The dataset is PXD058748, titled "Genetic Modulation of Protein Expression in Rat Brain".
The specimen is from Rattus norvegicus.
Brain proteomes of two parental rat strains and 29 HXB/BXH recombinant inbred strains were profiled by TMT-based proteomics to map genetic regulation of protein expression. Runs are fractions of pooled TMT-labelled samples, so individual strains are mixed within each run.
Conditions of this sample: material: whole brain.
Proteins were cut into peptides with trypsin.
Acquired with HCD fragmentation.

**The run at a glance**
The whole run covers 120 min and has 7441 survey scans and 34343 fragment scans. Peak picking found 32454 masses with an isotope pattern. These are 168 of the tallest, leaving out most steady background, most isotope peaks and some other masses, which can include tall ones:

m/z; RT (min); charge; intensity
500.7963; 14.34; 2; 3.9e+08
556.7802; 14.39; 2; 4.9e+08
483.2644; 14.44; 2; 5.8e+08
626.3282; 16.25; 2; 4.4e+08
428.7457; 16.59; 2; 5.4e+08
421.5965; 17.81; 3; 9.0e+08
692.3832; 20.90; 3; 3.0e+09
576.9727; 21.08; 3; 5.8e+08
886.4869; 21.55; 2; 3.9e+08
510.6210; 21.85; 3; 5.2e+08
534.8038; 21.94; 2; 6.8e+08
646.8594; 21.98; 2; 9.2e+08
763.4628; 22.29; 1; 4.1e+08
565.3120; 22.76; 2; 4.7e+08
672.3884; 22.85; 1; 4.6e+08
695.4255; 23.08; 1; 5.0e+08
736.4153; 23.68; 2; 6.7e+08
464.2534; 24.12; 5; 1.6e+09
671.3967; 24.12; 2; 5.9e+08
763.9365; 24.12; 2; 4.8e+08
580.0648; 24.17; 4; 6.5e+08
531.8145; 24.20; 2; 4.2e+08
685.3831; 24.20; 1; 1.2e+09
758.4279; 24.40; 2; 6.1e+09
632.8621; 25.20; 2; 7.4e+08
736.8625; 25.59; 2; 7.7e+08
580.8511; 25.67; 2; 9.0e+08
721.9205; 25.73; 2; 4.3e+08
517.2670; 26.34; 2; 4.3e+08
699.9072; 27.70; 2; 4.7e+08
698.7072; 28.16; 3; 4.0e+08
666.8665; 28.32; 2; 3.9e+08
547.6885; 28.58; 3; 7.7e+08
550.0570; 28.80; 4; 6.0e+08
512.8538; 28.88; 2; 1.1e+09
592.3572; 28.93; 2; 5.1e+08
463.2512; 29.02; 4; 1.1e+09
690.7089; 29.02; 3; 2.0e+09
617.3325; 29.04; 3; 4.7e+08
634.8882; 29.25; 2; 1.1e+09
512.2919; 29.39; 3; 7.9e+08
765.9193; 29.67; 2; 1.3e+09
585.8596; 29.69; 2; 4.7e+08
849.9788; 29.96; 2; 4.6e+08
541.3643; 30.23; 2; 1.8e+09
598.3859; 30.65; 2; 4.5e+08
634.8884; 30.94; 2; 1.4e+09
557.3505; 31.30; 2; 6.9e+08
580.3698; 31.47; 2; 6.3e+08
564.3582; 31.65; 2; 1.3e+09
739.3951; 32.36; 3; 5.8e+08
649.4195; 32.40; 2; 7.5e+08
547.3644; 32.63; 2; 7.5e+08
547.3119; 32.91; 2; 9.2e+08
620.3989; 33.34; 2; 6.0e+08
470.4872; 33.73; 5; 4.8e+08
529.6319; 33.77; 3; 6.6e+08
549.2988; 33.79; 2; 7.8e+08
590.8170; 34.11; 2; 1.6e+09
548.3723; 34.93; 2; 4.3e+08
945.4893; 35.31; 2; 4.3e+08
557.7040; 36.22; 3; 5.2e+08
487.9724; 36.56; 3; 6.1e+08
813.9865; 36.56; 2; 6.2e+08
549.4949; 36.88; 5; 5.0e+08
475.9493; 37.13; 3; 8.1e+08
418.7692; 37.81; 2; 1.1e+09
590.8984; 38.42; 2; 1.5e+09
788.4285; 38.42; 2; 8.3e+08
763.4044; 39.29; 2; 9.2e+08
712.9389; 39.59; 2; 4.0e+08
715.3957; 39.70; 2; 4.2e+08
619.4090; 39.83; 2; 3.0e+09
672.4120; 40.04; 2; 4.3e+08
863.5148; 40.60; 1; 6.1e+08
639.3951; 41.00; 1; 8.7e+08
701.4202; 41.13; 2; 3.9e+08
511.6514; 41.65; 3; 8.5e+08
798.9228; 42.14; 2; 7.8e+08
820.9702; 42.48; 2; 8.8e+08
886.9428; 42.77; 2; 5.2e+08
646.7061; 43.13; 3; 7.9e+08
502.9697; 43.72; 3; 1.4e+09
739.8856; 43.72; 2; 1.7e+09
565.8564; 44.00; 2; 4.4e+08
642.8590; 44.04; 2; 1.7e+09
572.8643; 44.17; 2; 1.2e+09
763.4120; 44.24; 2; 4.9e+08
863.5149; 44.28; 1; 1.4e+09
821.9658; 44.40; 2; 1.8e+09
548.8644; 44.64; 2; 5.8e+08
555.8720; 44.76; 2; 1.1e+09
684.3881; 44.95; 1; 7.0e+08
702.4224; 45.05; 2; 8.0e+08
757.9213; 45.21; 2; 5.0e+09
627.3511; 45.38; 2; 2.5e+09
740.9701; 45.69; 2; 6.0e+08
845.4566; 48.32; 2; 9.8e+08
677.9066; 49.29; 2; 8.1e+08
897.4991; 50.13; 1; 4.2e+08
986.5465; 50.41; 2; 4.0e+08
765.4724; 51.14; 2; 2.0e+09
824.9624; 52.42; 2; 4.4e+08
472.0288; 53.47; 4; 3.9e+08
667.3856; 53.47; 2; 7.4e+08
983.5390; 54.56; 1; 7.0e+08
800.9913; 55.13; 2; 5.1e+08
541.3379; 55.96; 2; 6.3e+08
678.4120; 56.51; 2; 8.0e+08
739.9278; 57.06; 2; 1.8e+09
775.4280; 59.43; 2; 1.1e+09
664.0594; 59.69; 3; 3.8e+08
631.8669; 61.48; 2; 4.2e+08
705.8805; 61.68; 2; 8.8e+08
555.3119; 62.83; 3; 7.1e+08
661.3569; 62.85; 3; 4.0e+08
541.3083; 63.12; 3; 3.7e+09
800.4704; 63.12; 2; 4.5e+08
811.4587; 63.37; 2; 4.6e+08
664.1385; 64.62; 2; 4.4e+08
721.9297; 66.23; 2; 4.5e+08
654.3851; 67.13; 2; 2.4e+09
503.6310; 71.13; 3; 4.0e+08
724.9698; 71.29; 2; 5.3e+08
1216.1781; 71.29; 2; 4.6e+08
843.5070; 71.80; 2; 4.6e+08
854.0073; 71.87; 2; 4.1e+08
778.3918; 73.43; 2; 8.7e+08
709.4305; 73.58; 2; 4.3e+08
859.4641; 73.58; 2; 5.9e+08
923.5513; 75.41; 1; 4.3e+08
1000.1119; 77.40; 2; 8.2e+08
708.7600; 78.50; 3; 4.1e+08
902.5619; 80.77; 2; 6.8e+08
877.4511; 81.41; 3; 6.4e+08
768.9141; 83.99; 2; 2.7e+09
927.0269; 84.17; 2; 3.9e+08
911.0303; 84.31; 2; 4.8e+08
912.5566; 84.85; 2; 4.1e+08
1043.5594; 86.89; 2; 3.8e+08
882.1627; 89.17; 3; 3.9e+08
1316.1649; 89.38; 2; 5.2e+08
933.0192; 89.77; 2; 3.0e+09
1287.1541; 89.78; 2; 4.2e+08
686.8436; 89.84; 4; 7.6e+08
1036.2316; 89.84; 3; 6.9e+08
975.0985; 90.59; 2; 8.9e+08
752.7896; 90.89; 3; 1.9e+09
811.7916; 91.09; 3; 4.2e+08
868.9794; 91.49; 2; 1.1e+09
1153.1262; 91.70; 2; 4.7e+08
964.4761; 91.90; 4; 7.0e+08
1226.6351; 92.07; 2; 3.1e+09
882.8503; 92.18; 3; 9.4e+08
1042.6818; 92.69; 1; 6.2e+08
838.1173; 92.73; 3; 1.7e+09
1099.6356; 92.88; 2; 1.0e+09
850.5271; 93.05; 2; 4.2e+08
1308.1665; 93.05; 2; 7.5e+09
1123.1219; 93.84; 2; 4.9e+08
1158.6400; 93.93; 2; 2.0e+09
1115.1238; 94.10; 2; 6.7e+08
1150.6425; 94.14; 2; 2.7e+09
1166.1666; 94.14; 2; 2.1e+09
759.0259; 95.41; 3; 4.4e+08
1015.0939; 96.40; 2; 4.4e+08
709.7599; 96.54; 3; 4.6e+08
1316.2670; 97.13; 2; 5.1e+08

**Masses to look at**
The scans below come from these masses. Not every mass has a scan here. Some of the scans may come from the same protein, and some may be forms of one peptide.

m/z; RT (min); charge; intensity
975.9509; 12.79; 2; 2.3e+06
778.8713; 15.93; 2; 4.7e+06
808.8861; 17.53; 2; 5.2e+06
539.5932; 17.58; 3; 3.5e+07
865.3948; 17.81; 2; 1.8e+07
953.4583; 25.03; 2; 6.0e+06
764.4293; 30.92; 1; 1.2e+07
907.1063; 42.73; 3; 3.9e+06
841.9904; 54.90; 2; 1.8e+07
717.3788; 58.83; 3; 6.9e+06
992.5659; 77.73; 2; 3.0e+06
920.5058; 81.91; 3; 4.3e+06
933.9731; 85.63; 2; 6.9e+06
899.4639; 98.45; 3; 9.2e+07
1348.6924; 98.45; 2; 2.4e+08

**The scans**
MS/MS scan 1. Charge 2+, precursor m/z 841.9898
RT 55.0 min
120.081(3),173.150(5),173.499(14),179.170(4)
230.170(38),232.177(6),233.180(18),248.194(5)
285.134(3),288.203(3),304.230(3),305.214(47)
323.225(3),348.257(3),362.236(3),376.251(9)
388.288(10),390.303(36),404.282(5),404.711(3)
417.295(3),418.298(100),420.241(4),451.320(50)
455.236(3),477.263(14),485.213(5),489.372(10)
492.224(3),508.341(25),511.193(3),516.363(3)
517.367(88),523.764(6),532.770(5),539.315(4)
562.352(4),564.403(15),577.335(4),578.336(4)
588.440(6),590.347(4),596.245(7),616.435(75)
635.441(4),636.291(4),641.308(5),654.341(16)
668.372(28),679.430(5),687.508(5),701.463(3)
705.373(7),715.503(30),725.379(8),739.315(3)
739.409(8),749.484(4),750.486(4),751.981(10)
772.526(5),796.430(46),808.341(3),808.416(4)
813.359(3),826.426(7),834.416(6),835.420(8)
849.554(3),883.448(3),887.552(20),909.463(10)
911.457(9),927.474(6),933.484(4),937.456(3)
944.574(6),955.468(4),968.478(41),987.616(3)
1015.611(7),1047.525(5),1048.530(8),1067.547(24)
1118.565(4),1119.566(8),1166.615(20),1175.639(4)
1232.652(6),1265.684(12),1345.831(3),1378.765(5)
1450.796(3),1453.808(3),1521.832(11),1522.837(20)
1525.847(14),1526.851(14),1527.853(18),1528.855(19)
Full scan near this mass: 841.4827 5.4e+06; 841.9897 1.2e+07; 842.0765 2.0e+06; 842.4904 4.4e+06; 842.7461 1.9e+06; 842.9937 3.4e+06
Suggested sequence: (+304.21)-LVVVGDGAC(+57.02)GK(+304.21) (confident, 99%)
Protein: Rho-related GTP-binding protein RhoB (Rhob, P62747)
Fragment ions:
- whole tag, 305.214
- a1+, 390.303
- b1+, 418.298
- y1+, 451.320
- a2+, 489.372
- y2+, 508.341
- b2+, 517.367
- a3+, 588.440
- b3+, 616.435
- y3+, 668.372
- a4+, 687.508
- b4+, 715.503
- y4+, 739.409
- b5+, 772.526
- y5+, 796.430
- b6+, 887.552
- y6+, 911.457
- b7+, 944.574
- y7+, 968.478
- a8+, 987.616
- b8+, 1015.611
- y8+, 1067.547
- y9+, 1166.615
- b9+, 1175.639
- b10+, 1232.652
- y10+, 1265.684

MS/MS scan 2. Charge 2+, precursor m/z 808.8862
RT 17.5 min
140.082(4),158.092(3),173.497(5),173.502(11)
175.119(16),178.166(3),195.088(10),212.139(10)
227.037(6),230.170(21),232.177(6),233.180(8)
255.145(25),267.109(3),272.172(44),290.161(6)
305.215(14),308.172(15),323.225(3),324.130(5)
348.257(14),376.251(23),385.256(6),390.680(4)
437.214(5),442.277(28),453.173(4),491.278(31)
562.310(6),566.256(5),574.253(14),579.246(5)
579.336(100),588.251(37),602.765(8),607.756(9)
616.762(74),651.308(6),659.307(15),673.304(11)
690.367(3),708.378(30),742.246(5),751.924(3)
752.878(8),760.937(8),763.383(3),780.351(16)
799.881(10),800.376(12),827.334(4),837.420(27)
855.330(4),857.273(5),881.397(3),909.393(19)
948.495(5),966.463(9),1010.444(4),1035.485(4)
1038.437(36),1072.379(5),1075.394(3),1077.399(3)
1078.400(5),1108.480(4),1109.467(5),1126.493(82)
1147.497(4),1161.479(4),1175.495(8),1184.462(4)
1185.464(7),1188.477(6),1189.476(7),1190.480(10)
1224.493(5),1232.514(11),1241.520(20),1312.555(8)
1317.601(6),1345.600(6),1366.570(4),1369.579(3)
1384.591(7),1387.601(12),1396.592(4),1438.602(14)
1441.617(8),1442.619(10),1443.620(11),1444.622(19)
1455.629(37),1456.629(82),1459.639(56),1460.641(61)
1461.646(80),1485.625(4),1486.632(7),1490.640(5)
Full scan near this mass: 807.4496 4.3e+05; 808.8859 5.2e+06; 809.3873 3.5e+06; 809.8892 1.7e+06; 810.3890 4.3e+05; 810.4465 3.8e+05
Suggested sequence: (+304.21)-ADC(+57.02)EEEHGIPR (confident, 99%)
Protein: inorganic diphosphatase (Ppa2, D4A830)
Fragment ions:
- y1-NH3+, 158.092
- y1+, 175.119
- HG internal, 195.088
- y2-NH3+, 255.145
- EH internal, 267.109
- y2+, 272.172
- whole tag, 305.215
- HGI internal, 308.172
- EHG internal, 324.130
- a1+, 348.257
- b1+, 376.251
- y3+, 385.256
- EHGI internal, 437.214
- y4+, 442.277
- EEHG internal, 453.173
- b2+, 491.278
- y5-NH3+, 562.310
- b7-H2O++, 579.246
- y5+, 579.336
- b7++, 588.251
- b8-H2O++, 607.756
- b8++, 616.762
- b3+, 651.308
- b9++, 673.304
- y6-H2O+, 690.367
- y6+, 708.378
- b4+, 780.351
- p-H2O++, 799.881
- p-NH3++, 800.376
- y7+, 837.420
- a5+, 881.397
- b5+, 909.393
- y8+, 966.463
- a6+, 1010.444
- b6+, 1038.437
- y9-H2O+, 1108.480
- y9-NH3+, 1109.467
- y9+, 1126.493
- a7+, 1147.497
- b7+, 1175.495
- y10-NH3+, 1224.493
- b8+, 1232.514
- y10+, 1241.520
- a9+, 1317.601
- b9+, 1345.600

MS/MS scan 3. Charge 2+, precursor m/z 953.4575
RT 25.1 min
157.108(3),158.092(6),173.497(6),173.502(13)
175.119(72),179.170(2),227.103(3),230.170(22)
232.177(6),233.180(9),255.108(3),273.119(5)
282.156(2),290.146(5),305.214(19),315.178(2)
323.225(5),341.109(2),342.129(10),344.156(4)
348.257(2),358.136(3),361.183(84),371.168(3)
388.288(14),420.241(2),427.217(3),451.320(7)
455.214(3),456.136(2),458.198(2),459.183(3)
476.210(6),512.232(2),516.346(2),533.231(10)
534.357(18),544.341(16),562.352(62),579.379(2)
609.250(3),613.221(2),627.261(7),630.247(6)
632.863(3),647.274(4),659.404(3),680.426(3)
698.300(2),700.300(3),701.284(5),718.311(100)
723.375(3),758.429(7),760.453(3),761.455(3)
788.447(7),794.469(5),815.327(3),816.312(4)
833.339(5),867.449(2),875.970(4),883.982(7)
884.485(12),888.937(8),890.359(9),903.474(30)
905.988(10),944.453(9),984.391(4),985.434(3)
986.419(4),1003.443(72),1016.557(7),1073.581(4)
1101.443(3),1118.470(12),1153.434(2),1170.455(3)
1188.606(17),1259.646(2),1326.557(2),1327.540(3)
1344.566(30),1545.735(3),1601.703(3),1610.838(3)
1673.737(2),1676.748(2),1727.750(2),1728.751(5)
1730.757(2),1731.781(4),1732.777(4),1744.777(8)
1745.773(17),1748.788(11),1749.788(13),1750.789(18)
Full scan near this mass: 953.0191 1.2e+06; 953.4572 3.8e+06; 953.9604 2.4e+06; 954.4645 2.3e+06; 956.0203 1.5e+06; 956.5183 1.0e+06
Suggested sequence: (+42.01)-SK(+304.21)PEDLGDANGDADR (confident, 99%)
Protein: Acyl-coenzyme A thioesterase 8 (Acot8, Q8VHK0)
Fragment ions:
- y1-H2O+, 157.108
- y1-NH3+, 158.092
- y1+, 175.119
- PE internal, 227.103
- y2-NH3+, 273.119
- y2+, 290.146
- whole tag, 305.214
- PED internal, 342.129
- y3-NH3+, 344.156
- GDAN internal, 358.136
- y3+, 361.183
- PEDL internal, 455.214
- y4-H2O+, 458.198
- y4-NH3+, 459.183
- y4+, 476.210
- PEDLG internal, 512.232
- y5+, 533.231
- a2+, 534.357
- b2-H2O+, 544.341
- b2+, 562.352
- PEDLGD internal, 627.261
- y6-NH3+, 630.247
- y6+, 647.274
- b3+, 659.404
- y7-H2O+, 700.300
- y7-NH3+, 701.284
- y7+, 718.311
- a4+, 760.453
- b4+, 788.447
- y8-H2O+, 815.327
- y8-NH3+, 816.312
- y8+, 833.339
- y14++, 888.937
- y9+, 890.359
- b5+, 903.474
- p-H2O++, 944.453
- y10-H2O+, 985.434
- y10-NH3+, 986.419
- y10+, 1003.443
- b6+, 1016.557
- b7+, 1073.581
- y11-NH3+, 1101.443
- y11+, 1118.470
- b8+, 1188.606
- b9+, 1259.646
- y13-H2O+, 1326.557
- y13-NH3+, 1327.540
- y13+, 1344.566
- b12+, 1545.735

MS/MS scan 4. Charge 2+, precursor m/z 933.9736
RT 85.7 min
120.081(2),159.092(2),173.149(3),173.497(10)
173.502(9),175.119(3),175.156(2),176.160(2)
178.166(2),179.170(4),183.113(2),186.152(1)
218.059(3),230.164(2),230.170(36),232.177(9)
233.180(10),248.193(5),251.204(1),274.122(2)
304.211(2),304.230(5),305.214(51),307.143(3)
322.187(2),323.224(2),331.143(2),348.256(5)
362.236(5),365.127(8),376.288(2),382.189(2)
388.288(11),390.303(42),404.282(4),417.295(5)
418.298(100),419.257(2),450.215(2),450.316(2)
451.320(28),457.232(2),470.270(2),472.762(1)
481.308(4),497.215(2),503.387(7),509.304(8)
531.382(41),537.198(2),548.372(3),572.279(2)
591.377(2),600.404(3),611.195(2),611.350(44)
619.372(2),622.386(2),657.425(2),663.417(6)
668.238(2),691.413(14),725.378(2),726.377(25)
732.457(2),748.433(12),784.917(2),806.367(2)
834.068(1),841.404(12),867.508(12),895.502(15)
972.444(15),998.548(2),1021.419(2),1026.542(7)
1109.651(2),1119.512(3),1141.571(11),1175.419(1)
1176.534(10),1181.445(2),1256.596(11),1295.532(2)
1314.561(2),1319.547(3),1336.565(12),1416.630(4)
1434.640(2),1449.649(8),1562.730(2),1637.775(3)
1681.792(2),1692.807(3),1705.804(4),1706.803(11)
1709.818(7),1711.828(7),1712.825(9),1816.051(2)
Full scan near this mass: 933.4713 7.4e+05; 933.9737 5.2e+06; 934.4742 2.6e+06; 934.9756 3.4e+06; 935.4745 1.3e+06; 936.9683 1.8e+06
Suggested sequence: (+304.21)-LIC(+57.02)GFMDDC(+57.02)K(+304.21) (confident, 99%)
Protein: Golgi apparatus protein 1 (Glg1, Q62638)
Fragment ions:
- imm(F), 120.081
- C(+57.02)G internal, 218.059
- IC(+57.02) internal, 274.122
- whole tag, 305.214
- IC(+57.02)G internal, 331.143
- C(+57.02)GF internal, 365.127
- a1+, 390.303
- b1+, 418.298
- y1+, 451.320
- a2+, 503.387
- b2+, 531.382
- y2+, 611.350
- a3+, 663.417
- b3+, 691.413
- y3+, 726.377
- b4+, 748.433
- y4+, 841.404
- a5+, 867.508
- b5+, 895.502
- y5+, 972.444
- a6+, 998.548
- b6+, 1026.542
- y6+, 1119.512
- b7+, 1141.571
- y7+, 1176.534
- b8+, 1256.596
- y8-NH3+, 1319.547
- y8+, 1336.565
- b9+, 1416.630
- y9+, 1449.649

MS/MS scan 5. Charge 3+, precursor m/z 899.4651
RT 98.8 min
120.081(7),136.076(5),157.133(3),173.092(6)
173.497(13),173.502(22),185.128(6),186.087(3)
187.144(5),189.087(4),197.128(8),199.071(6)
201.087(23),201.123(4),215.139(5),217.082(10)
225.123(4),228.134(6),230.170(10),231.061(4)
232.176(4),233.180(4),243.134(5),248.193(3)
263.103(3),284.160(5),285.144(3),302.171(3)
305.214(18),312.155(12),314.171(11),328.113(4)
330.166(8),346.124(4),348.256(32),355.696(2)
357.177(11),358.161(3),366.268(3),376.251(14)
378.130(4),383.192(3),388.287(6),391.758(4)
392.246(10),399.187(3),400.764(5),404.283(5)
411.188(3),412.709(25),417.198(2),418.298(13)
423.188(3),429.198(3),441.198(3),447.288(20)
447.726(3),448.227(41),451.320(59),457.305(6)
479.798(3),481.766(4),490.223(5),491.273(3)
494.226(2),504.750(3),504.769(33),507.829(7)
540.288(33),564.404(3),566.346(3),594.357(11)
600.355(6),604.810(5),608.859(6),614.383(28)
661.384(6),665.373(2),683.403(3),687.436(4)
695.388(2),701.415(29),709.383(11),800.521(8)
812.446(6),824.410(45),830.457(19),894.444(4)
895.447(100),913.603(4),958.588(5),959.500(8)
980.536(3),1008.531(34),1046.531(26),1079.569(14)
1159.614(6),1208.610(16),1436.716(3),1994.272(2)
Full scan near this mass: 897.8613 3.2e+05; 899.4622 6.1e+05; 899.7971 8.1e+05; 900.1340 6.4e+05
Suggested sequence: (+304.21)-AAFDDAIAELDTLSEESYK(+304.21) (confident, 99%)
Protein: 14-3-3 protein epsilon (Ywhae, P62260)
Fragment ions:
- imm(F), 120.081
- imm(Y), 136.076
- AI-CO internal, 157.133
- AE-CO internal, 173.092
- AI internal, 185.128
- TL-CO internal, 187.144
- DT-CO internal, 189.087
- TL-H2O internal, 197.128
- DT-H2O internal, 199.071
- AE internal, 201.087
- LS internal, 201.123
- TL internal, 215.139
- DT internal, 217.082
- EL-H2O internal, 225.123
- DD internal, 231.061
- EL internal, 243.134
- FD internal, 263.103
- TLS-H2O internal, 284.160
- TLS internal, 302.171
- whole tag, 305.214
- LDT-H2O internal, 312.155
- IAE internal, 314.171
- SEE-H2O internal, 328.113
- LDT internal, 330.166
- SEE internal, 346.124
- a1+, 348.256
- ELD internal, 358.161
- b1+, 376.251
- FDD internal, 378.130
- DTLS internal, 417.198
- AELD internal, 429.198
- b2+, 447.288
- y1+, 451.320
- b3+, 594.357
- y2+, 614.383
- y3-H2O+, 683.403
- y3+, 701.415
- b4+, 709.383
- y4-H2O+, 812.446
- b5+, 824.410
- y4+, 830.457
- b6+, 895.447
- y5+, 959.500
- a7+, 980.536
- b7+, 1008.531
- y6+, 1046.531
- b8+, 1079.569
- y7+, 1159.614
- b9+, 1208.610
- b11+, 1436.716

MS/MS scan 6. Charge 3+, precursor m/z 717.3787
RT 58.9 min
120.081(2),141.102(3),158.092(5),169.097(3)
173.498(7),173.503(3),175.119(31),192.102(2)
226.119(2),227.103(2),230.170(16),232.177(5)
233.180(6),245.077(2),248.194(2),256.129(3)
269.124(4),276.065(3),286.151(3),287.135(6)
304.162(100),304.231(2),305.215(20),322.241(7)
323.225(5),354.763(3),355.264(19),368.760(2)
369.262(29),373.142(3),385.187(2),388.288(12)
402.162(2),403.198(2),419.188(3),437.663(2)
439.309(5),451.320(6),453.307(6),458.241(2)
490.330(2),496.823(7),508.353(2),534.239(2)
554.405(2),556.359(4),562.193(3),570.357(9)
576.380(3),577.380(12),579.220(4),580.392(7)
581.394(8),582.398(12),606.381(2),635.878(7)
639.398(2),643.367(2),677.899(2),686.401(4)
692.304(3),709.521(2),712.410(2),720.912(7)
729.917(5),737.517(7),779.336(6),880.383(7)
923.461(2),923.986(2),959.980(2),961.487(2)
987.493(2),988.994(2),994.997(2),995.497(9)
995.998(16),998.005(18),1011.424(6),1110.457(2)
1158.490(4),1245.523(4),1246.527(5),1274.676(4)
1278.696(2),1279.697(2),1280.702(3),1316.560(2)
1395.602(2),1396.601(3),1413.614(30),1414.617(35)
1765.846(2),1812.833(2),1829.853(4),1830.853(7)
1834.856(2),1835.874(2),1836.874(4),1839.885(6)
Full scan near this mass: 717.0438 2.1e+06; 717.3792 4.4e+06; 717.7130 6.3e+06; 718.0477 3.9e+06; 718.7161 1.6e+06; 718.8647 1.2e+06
Suggested sequence: (+304.21)-K(+304.21)PASFMTSIC(+57.02)DER (confident, 99%)
Protein: ATP-citrate synthase (Acly, P16638)
Fragment ions:
- imm(F), 120.081
- PA-CO internal, 141.102
- y1-NH3+, 158.092
- PA internal, 169.097
- y1+, 175.119
- DE internal, 245.077
- PAS internal, 256.129
- C(+57.02)D internal, 276.065
- y2-H2O+, 286.151
- y2-NH3+, 287.135
- y2+, 304.162
- whole tag, 305.215
- b1++, 369.262
- y3-NH3+, 402.162
- PASF internal, 403.198
- y3+, 419.188
- b3++, 453.307
- b4++, 496.823
- PASFM internal, 534.239
- y4-NH3+, 562.193
- b5++, 570.357
- y4+, 579.220
- b6++, 635.878
- b7++, 686.401
- y5+, 692.304
- a1+, 709.521
- b8-H2O++, 720.912
- b8++, 729.917
- b1+, 737.517
- y6+, 779.336
- y7+, 880.383
- b11++, 923.986
- y8+, 1011.424
- y9+, 1158.490
- y10+, 1245.523
- y10+ iso1, 1246.527
- y11+, 1316.560
- y12-H2O+, 1395.602
- y12-H2O+ iso1, 1396.601
- y12+, 1413.614
- y12+ iso1, 1414.617

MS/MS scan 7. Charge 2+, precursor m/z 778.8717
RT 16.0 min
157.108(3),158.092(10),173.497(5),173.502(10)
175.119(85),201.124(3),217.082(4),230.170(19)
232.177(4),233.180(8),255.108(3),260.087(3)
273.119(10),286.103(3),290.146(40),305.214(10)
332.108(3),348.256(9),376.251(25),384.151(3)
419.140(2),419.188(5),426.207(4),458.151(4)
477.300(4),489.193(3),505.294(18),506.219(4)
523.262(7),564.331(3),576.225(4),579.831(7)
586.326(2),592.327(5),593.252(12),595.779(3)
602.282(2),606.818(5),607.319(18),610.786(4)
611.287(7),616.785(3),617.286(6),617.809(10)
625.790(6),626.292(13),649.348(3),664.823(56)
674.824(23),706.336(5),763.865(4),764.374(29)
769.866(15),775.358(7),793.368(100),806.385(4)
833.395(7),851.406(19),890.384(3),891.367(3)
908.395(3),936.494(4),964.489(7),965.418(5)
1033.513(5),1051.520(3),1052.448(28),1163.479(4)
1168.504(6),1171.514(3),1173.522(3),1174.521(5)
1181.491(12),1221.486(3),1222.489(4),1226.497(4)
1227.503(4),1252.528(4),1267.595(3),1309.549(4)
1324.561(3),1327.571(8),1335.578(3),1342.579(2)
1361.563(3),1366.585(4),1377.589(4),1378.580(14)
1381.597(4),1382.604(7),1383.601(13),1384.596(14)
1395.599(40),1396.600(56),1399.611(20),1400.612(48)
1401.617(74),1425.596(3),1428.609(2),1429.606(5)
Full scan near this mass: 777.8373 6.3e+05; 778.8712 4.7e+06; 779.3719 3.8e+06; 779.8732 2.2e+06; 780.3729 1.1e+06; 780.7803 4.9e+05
Suggested sequence: (+304.21)-AESGDSLSSEDR (confident, 99%)
Protein: Anillin, actin binding protein (Anln, A0A8I6AE50)
Fragment ions:
- y1-H2O+, 157.108
- y1-NH3+, 158.092
- y1+, 175.119
- SL internal, 201.124
- ES internal, 217.082
- SGD internal, 260.087
- y2-NH3+, 273.119
- y2+, 290.146
- whole tag, 305.214
- SED internal, 332.108
- a1+, 348.256
- b1+, 376.251
- SSED internal, 419.140
- y3+, 419.188
- a2+, 477.300
- y4-NH3+, 489.193
- b2+, 505.294
- y4+, 506.219
- a3+, 564.331
- y5-NH3+, 576.225
- b3+, 592.327
- y5+, 593.252
- b4+, 649.348
- y6+, 706.336
- b5+, 764.374
- p-H2O++, 769.866
- y7-H2O+, 775.358
- y7+, 793.368
- b6-H2O+, 833.395
- b6+, 851.406
- y8-H2O+, 890.384
- y8-NH3+, 891.367
- y8+, 908.395
- a7+, 936.494
- b7+, 964.489
- y9+, 965.418
- b8-H2O+, 1033.513
- b8+, 1051.520
- y10+, 1052.448
- y11-H2O+, 1163.479
- y11+, 1181.491
- b10+, 1267.595

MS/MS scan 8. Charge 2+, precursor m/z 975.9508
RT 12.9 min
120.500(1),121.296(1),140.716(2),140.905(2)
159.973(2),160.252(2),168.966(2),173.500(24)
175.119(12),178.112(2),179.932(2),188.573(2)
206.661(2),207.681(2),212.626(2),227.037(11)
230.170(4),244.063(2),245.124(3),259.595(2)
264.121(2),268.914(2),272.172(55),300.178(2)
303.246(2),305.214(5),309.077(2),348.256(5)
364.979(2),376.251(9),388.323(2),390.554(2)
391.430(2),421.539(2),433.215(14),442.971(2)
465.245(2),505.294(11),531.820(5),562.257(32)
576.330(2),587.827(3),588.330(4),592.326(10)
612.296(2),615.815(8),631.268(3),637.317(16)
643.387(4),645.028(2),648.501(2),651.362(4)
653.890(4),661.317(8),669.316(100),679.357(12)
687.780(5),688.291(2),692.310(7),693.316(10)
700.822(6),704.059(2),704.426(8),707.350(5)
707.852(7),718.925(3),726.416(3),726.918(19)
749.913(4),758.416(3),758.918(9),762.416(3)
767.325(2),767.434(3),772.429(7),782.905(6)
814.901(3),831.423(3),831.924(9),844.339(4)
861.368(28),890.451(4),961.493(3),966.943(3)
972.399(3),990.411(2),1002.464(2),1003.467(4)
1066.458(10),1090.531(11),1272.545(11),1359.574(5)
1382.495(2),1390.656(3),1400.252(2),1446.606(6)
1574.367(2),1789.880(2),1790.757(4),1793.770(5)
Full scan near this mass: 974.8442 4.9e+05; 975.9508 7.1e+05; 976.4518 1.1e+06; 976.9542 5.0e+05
Suggested sequence: (+304.21)-AESSPNAEPSDEGNSR (confident, 99%)
Protein: SPARC-like protein 1 (Sparcl1, P24054)
Fragment ions:
- y1+, 175.119
- y2-NH3+, 245.124
- whole tag, 305.214
- a1+, 348.256
- b1+, 376.251
- y4+, 433.215
- b2+, 505.294
- y5+, 562.257
- b3+, 592.326
- a4+, 651.362
- b4+, 679.357
- y8-NH3+, 844.339
- y8+, 861.368
- b6+, 890.451
- b7+, 961.493
- p-H2O++, 966.943
- y9-H2O+, 972.399
- y9+, 990.411
- b8+, 1090.531
- y12+, 1272.545
- y13+, 1359.574
- y14+, 1446.606

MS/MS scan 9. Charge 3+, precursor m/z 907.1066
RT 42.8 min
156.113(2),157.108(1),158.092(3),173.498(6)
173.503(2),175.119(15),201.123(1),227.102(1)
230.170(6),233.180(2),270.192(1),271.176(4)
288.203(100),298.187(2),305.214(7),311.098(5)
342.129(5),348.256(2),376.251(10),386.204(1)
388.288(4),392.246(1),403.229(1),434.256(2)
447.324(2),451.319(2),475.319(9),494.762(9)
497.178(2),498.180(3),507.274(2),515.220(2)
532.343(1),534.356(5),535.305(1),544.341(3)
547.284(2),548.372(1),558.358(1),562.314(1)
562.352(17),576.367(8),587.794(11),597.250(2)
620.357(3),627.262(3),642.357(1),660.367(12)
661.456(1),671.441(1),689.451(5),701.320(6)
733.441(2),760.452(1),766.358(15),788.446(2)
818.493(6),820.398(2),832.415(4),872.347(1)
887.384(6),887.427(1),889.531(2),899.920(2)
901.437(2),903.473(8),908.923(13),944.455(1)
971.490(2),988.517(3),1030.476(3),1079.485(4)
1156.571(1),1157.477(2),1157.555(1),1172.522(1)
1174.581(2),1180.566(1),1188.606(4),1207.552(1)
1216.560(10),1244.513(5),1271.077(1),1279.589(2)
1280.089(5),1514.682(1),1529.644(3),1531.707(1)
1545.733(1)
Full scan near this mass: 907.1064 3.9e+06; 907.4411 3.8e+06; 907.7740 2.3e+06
Compared with scan 3, the neutral mass is about 813.40 Da heavier. The peaks in common include that scan's b2+, b4+, b5+, b8+, b12+ and y1+. Shifted by that mass: scan 3's y3+ to 1174.581 (y11+ here), y7+ to 1531.707 (y15+ here).
Suggested sequence: (+42.01)-SK(+304.21)PEDLGDANGDADRGDLSGDLR (confident, 99%)
Protein: Acyl-coenzyme A thioesterase 8 (Acot8, Q8VHK0)
Fragment ions:
- y1-H2O+, 157.108
- y1-NH3+, 158.092
- y1+, 175.119
- LS internal, 201.123
- PE internal, 227.102
- y2-H2O+, 270.192
- y2-NH3+, 271.176
- y2+, 288.203
- whole tag, 305.214
- PED internal, 342.129
- y3-NH3+, 386.204
- y3+, 403.229
- y9++, 494.762
- a2+, 534.356
- b2-H2O+, 544.341
- y5+, 547.284
- b2+, 562.352
- y11++, 587.794
- PEDLGD internal, 627.262
- y6-H2O+, 642.357
- y6+, 660.367
- a4+, 760.452
- y15++, 766.358
- b4+, 788.446
- y8+, 832.415
- y18-H2O++, 899.920
- p-NH3+++, 901.437
- b5+, 903.473
- y18++, 908.923
- b15++, 944.455
- y9-NH3+, 971.490
- y9+, 988.517
- b17++, 1030.476
- y21++, 1079.485
- y11-H2O+, 1156.571
- y11-NH3+, 1157.555
- y11+, 1174.581
- b8+, 1188.606
- b21-H2O++, 1207.552
- b21++, 1216.560
- y15-NH3+, 1514.682
- y15+, 1531.707
- b12+, 1545.733

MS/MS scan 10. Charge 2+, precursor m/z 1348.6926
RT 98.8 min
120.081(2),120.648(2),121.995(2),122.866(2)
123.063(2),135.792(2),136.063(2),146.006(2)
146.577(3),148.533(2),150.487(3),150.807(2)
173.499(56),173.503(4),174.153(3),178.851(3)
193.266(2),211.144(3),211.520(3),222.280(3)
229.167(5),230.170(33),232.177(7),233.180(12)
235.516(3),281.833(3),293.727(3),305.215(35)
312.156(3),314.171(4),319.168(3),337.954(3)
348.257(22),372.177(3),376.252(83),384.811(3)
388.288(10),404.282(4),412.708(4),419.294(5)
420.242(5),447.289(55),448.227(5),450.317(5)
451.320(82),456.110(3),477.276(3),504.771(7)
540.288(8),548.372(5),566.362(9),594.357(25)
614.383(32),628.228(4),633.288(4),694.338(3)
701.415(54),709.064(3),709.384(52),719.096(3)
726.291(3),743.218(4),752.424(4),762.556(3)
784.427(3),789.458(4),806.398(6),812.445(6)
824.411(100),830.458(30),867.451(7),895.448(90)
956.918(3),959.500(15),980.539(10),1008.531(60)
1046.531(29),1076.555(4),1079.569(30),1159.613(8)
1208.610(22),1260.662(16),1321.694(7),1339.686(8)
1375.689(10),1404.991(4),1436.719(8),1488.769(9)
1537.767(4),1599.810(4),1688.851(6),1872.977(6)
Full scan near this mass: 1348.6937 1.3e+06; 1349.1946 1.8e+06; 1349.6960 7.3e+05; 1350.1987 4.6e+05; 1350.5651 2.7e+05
Same neutral mass as scan 5, at another charge and at about the same time. Shared peaks include that scan's b11+, y1+, y2+, y3+, y4+, y5+, y6+ and y7+.
Suggested sequence: (+304.21)-AAFDDAIAELDTLSEESYK(+304.21) (confident, 99%)
Protein: 14-3-3 protein epsilon (Ywhae, P62260)
Fragment ions:
- imm(F), 120.081
- whole tag, 305.215
- IAE internal, 314.171
- a1+, 348.257
- b1+, 376.252
- a2+, 419.294
- b2+, 447.289
- y1+, 451.320
- a3+, 566.362
- b3+, 594.357
- y2+, 614.383
- y3+, 701.415
- b4+, 709.384
- b5-H2O+, 806.398
- y4-H2O+, 812.445
- b5+, 824.411
- y4+, 830.458
- a6+, 867.451
- b6+, 895.448
- y5+, 959.500
- a7+, 980.539
- b7+, 1008.531
- y6+, 1046.531
- b8+, 1079.569
- y7+, 1159.613
- b9+, 1208.610
- y8+, 1260.662
- b10+, 1321.694
- p-H2O++, 1339.686
- y9+, 1375.689
- b11+, 1436.719
- y10+, 1488.769
- b12+, 1537.767
- y11-H2O+, 1599.810
- y12+, 1688.851
- y14+, 1872.977

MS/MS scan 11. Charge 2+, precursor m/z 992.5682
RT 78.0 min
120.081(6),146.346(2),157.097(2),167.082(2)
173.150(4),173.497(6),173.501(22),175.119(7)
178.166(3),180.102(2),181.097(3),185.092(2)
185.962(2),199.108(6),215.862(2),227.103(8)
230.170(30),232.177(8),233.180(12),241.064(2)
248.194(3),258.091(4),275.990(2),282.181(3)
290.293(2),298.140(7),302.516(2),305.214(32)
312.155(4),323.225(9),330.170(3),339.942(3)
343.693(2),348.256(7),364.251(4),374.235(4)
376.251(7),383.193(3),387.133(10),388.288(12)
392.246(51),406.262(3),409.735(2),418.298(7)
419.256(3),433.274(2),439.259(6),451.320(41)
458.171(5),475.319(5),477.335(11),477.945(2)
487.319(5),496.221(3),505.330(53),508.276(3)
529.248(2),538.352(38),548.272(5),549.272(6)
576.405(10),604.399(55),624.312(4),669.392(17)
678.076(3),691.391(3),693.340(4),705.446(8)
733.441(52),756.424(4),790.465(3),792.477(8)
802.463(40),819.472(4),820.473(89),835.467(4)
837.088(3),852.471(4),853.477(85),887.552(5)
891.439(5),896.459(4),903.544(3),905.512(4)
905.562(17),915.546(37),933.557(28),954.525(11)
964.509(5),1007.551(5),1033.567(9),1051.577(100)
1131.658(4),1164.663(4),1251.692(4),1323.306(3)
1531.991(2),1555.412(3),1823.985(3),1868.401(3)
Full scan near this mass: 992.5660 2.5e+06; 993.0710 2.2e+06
Suggested sequence: (+304.21)-SLVESIPTPSMSK(+304.21) (confident, 99%)
Protein: inorganic diphosphatase (Ppa2, D4A830)
Fragment ions:
- PS-CO internal, 157.097
- PS-H2O internal, 167.082
- PT-H2O internal, 181.097
- PS internal, 185.092
- PT internal, 199.108
- whole tag, 305.214
- a1+, 364.251
- PTPS internal, 383.193
- b1+, 392.246
- y1+, 451.320
- a2+, 477.335
- b2-H2O+, 487.319
- b2+, 505.330
- y2+, 538.352
- a3+, 576.405
- b3+, 604.399
- y3+, 669.392
- a4+, 705.446
- b4+, 733.441
- y4+, 756.424
- a5+, 792.477
- b5-H2O+, 802.463
- b5+, 820.473
- y5-H2O+, 835.467
- y5+, 853.477
- a6+, 905.562
- b6-H2O+, 915.546
- b6+, 933.557
- y6+, 954.525
- y7-H2O+, 1033.567
- y7+, 1051.577
- b8+, 1131.658
- y8+, 1164.663
- y9+, 1251.692

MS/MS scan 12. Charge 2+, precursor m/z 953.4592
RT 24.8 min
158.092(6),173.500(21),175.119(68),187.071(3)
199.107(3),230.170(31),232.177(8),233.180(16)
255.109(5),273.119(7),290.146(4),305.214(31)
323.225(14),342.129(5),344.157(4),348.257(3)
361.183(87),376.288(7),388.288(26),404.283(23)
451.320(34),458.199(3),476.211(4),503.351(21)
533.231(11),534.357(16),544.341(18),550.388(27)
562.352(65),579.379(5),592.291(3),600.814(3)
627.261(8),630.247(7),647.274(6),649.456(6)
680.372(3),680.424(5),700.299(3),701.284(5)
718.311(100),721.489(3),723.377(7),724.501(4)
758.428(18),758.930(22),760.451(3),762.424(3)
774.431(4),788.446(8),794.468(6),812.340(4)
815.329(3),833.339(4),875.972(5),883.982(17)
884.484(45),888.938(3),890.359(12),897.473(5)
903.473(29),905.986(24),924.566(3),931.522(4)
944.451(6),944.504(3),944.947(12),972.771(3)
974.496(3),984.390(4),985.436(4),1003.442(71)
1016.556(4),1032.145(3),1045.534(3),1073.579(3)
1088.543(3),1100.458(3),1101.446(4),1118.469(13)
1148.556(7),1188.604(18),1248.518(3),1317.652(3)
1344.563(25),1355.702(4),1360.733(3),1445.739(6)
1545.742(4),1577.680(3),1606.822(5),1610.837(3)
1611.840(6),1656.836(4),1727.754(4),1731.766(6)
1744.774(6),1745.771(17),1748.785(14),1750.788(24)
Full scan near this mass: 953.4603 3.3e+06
Same precursor as scan 3 and at about the same time. Recurring here: that scan's y6+, y7+, y8+, y9+, y10+, y11+, y13+ and y14++.
Suggested sequence: (+42.01)-SK(+304.21)PEDLGDANGDADR (confident, 99%)
Protein: Acyl-coenzyme A thioesterase 8 (Acot8, Q8VHK0)
Fragment ions:
- y1-NH3+, 158.092
- y1+, 175.119
- DA internal, 187.071
- y2-NH3+, 273.119
- y2+, 290.146
- whole tag, 305.214
- PED internal, 342.129
- y3-NH3+, 344.157
- y3+, 361.183
- y4-H2O+, 458.199
- y4+, 476.211
- y5+, 533.231
- a2+, 534.357
- b2-H2O+, 544.341
- b2+, 562.352
- PEDLGD internal, 627.261
- y6-NH3+, 630.247
- y6+, 647.274
- y7-H2O+, 700.299
- y7-NH3+, 701.284
- y7+, 718.311
- a4+, 760.451
- K(+304.21)PED internal, 774.431
- b4+, 788.446
- y8-H2O+, 815.329
- y8+, 833.339
- y14++, 888.938
- y9+, 890.359
- b5+, 903.473
- p-H2O++, 944.451
- p-NH3++, 944.947
- y10-H2O+, 985.436
- y10+, 1003.442
- b6+, 1016.556
- b7+, 1073.579
- y11-H2O+, 1100.458
- y11-NH3+, 1101.446
- y11+, 1118.469
- b8+, 1188.604
- y13+, 1344.563
- b12+, 1545.742

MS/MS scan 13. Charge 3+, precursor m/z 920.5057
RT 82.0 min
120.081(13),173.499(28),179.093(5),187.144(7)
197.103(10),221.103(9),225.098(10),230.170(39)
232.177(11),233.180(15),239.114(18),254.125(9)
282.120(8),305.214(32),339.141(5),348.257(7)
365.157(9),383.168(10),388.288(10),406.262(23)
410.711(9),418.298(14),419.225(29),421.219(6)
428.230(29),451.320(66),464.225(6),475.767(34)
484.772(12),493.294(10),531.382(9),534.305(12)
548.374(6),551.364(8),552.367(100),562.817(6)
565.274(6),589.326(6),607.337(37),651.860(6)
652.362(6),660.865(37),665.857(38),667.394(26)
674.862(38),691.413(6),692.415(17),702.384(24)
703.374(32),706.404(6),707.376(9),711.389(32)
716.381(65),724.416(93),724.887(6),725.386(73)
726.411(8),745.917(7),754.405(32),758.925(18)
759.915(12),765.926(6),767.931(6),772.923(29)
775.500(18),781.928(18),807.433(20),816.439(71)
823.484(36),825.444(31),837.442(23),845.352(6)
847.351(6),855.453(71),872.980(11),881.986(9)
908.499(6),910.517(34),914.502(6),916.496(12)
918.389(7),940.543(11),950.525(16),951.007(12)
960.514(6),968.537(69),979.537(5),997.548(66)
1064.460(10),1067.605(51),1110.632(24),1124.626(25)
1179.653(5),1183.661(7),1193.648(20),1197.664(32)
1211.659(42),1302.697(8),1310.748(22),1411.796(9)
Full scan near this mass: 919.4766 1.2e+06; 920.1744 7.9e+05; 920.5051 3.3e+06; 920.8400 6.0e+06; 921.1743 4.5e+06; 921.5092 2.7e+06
Suggested sequence: (+304.21)-TSNFTLVGSHTLSLSSVGDTK(+304.21) (confident, 99%)
Protein: Anillin, actin binding protein (Anln, A0A8I6AE50)
Fragment ions:
- imm(F), 120.081
- SH-CO internal, 197.103
- HT-H2O internal, 221.103
- SH internal, 225.098
- HT internal, 239.114
- GSH internal, 282.120
- whole tag, 305.214
- GSHT internal, 383.168
- b1+, 406.262
- y1+, 451.320
- b2+, 493.294
- y2+, 552.367
- b3-H2O+, 589.326
- b3+, 607.337
- b10-H2O++, 665.857
- y3+, 667.394
- b10++, 674.862
- y11++, 706.404
- b11-H2O++, 716.381
- y4+, 724.416
- b11++, 725.386
- a4+, 726.411
- b4+, 754.405
- y12-H2O++, 765.926
- b12-H2O++, 772.923
- b12++, 781.928
- b13-H2O++, 816.439
- y5+, 823.484
- b13++, 825.444
- b5-H2O+, 837.442
- b5+, 855.453
- b14-H2O++, 872.980
- b14++, 881.986
- y6+, 910.517
- p-H2O+++, 914.502
- b15-H2O++, 916.496
- a6+, 940.543
- b6-H2O+, 950.525
- b16-NH3++, 960.514
- b6+, 968.537
- y7-H2O+, 979.537
- y7+, 997.548
- b7+, 1067.605
- y8+, 1110.632
- b8+, 1124.626
- y9-H2O+, 1179.653
- a9+, 1183.661
- b9-H2O+, 1193.648
- y9+, 1197.664
- b9+, 1211.659
- y10+, 1310.748
- y11+, 1411.796

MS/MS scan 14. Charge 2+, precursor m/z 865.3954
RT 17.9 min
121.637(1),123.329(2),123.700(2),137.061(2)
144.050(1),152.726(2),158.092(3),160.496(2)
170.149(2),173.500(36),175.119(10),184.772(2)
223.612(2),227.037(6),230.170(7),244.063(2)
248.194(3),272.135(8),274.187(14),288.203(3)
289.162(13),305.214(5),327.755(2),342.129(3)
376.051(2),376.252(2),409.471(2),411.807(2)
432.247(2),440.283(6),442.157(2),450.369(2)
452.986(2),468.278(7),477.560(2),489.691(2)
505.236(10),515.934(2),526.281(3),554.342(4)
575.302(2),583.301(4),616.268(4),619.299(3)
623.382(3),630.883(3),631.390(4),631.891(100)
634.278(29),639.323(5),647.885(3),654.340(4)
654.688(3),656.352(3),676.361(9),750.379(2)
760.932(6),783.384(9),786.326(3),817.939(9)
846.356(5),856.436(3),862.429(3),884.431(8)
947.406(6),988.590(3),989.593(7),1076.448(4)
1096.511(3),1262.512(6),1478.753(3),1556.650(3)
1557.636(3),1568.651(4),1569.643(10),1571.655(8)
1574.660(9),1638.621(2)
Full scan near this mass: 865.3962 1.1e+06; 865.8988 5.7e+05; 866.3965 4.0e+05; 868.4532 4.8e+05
Suggested sequence: (+304.21)-YGEETPDESENR (confident, 99%)
Protein: SPARC-like protein 1 (Sparcl1, P24054)
Fragment ions:
- y1-NH3+, 158.092
- y1+, 175.119
- y2-NH3+, 272.135
- y2+, 289.162
- whole tag, 305.214
- PDE internal, 342.129
- a1+, 440.283
- b1+, 468.278
- y4+, 505.236
- y5-H2O+, 616.268
- y5+, 634.278
- b3+, 654.340
- b4+, 783.384
- y7+, 846.356
- a5+, 856.436
- b5+, 884.431
- y8+, 947.406
- y9+, 1076.448
- b7+, 1096.511
- y11+, 1262.512

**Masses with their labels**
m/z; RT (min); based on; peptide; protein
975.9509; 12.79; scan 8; (+304.21)-AESSPNAEPSDEGNSR; Sparcl1
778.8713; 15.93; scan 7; (+304.21)-AESGDSLSSEDR; Anln
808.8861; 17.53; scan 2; (+304.21)-ADC(+57.02)EEEHGIPR; Ppa2
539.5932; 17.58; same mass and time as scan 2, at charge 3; (+304.21)-ADC(+57.02)EEEHGIPR; Ppa2
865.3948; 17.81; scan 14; (+304.21)-YGEETPDESENR; Sparcl1
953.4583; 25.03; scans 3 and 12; (+42.01)-SK(+304.21)PEDLGDANGDADR; Acot8
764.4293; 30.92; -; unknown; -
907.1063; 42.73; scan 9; (+42.01)-SK(+304.21)PEDLGDANGDADRGDLSGDLR; Acot8
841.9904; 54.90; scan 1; (+304.21)-LVVVGDGAC(+57.02)GK(+304.21); Rhob
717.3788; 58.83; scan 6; (+304.21)-K(+304.21)PASFMTSIC(+57.02)DER; Acly
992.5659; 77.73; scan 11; (+304.21)-SLVESIPTPSMSK(+304.21); Ppa2
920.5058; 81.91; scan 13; (+304.21)-TSNFTLVGSHTLSLSSVGDTK(+304.21); Anln
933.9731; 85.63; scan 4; (+304.21)-LIC(+57.02)GFMDDC(+57.02)K(+304.21); Glg1
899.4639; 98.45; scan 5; (+304.21)-AAFDDAIAELDTLSEESYK(+304.21); Ywhae
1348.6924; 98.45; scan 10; (+304.21)-AAFDDAIAELDTLSEESYK(+304.21); Ywhae

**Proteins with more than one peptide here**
- Scans 2 and 11: 2 peptides of inorganic diphosphatase (Ppa2, D4A830). These scans cover residues 65-75 and 304-316 of its 329 residues.
- Scans 3, 9 and 12: 2 peptides of Acyl-coenzyme A thioesterase 8 (Acot8, Q8VHK0). These scans cover residues 2-24 of its 320 residues.
- Scans 7 and 13: 2 peptides of Anillin, actin binding protein (Anln, A0A8I6AE50). These scans cover residues 646-657 and 928-948 of its 1134 residues.
- Scans 8 and 14: 2 peptides of SPARC-like protein 1 (Sparcl1, P24054). These scans cover residues 358-369 and 381-396 of its 634 residues.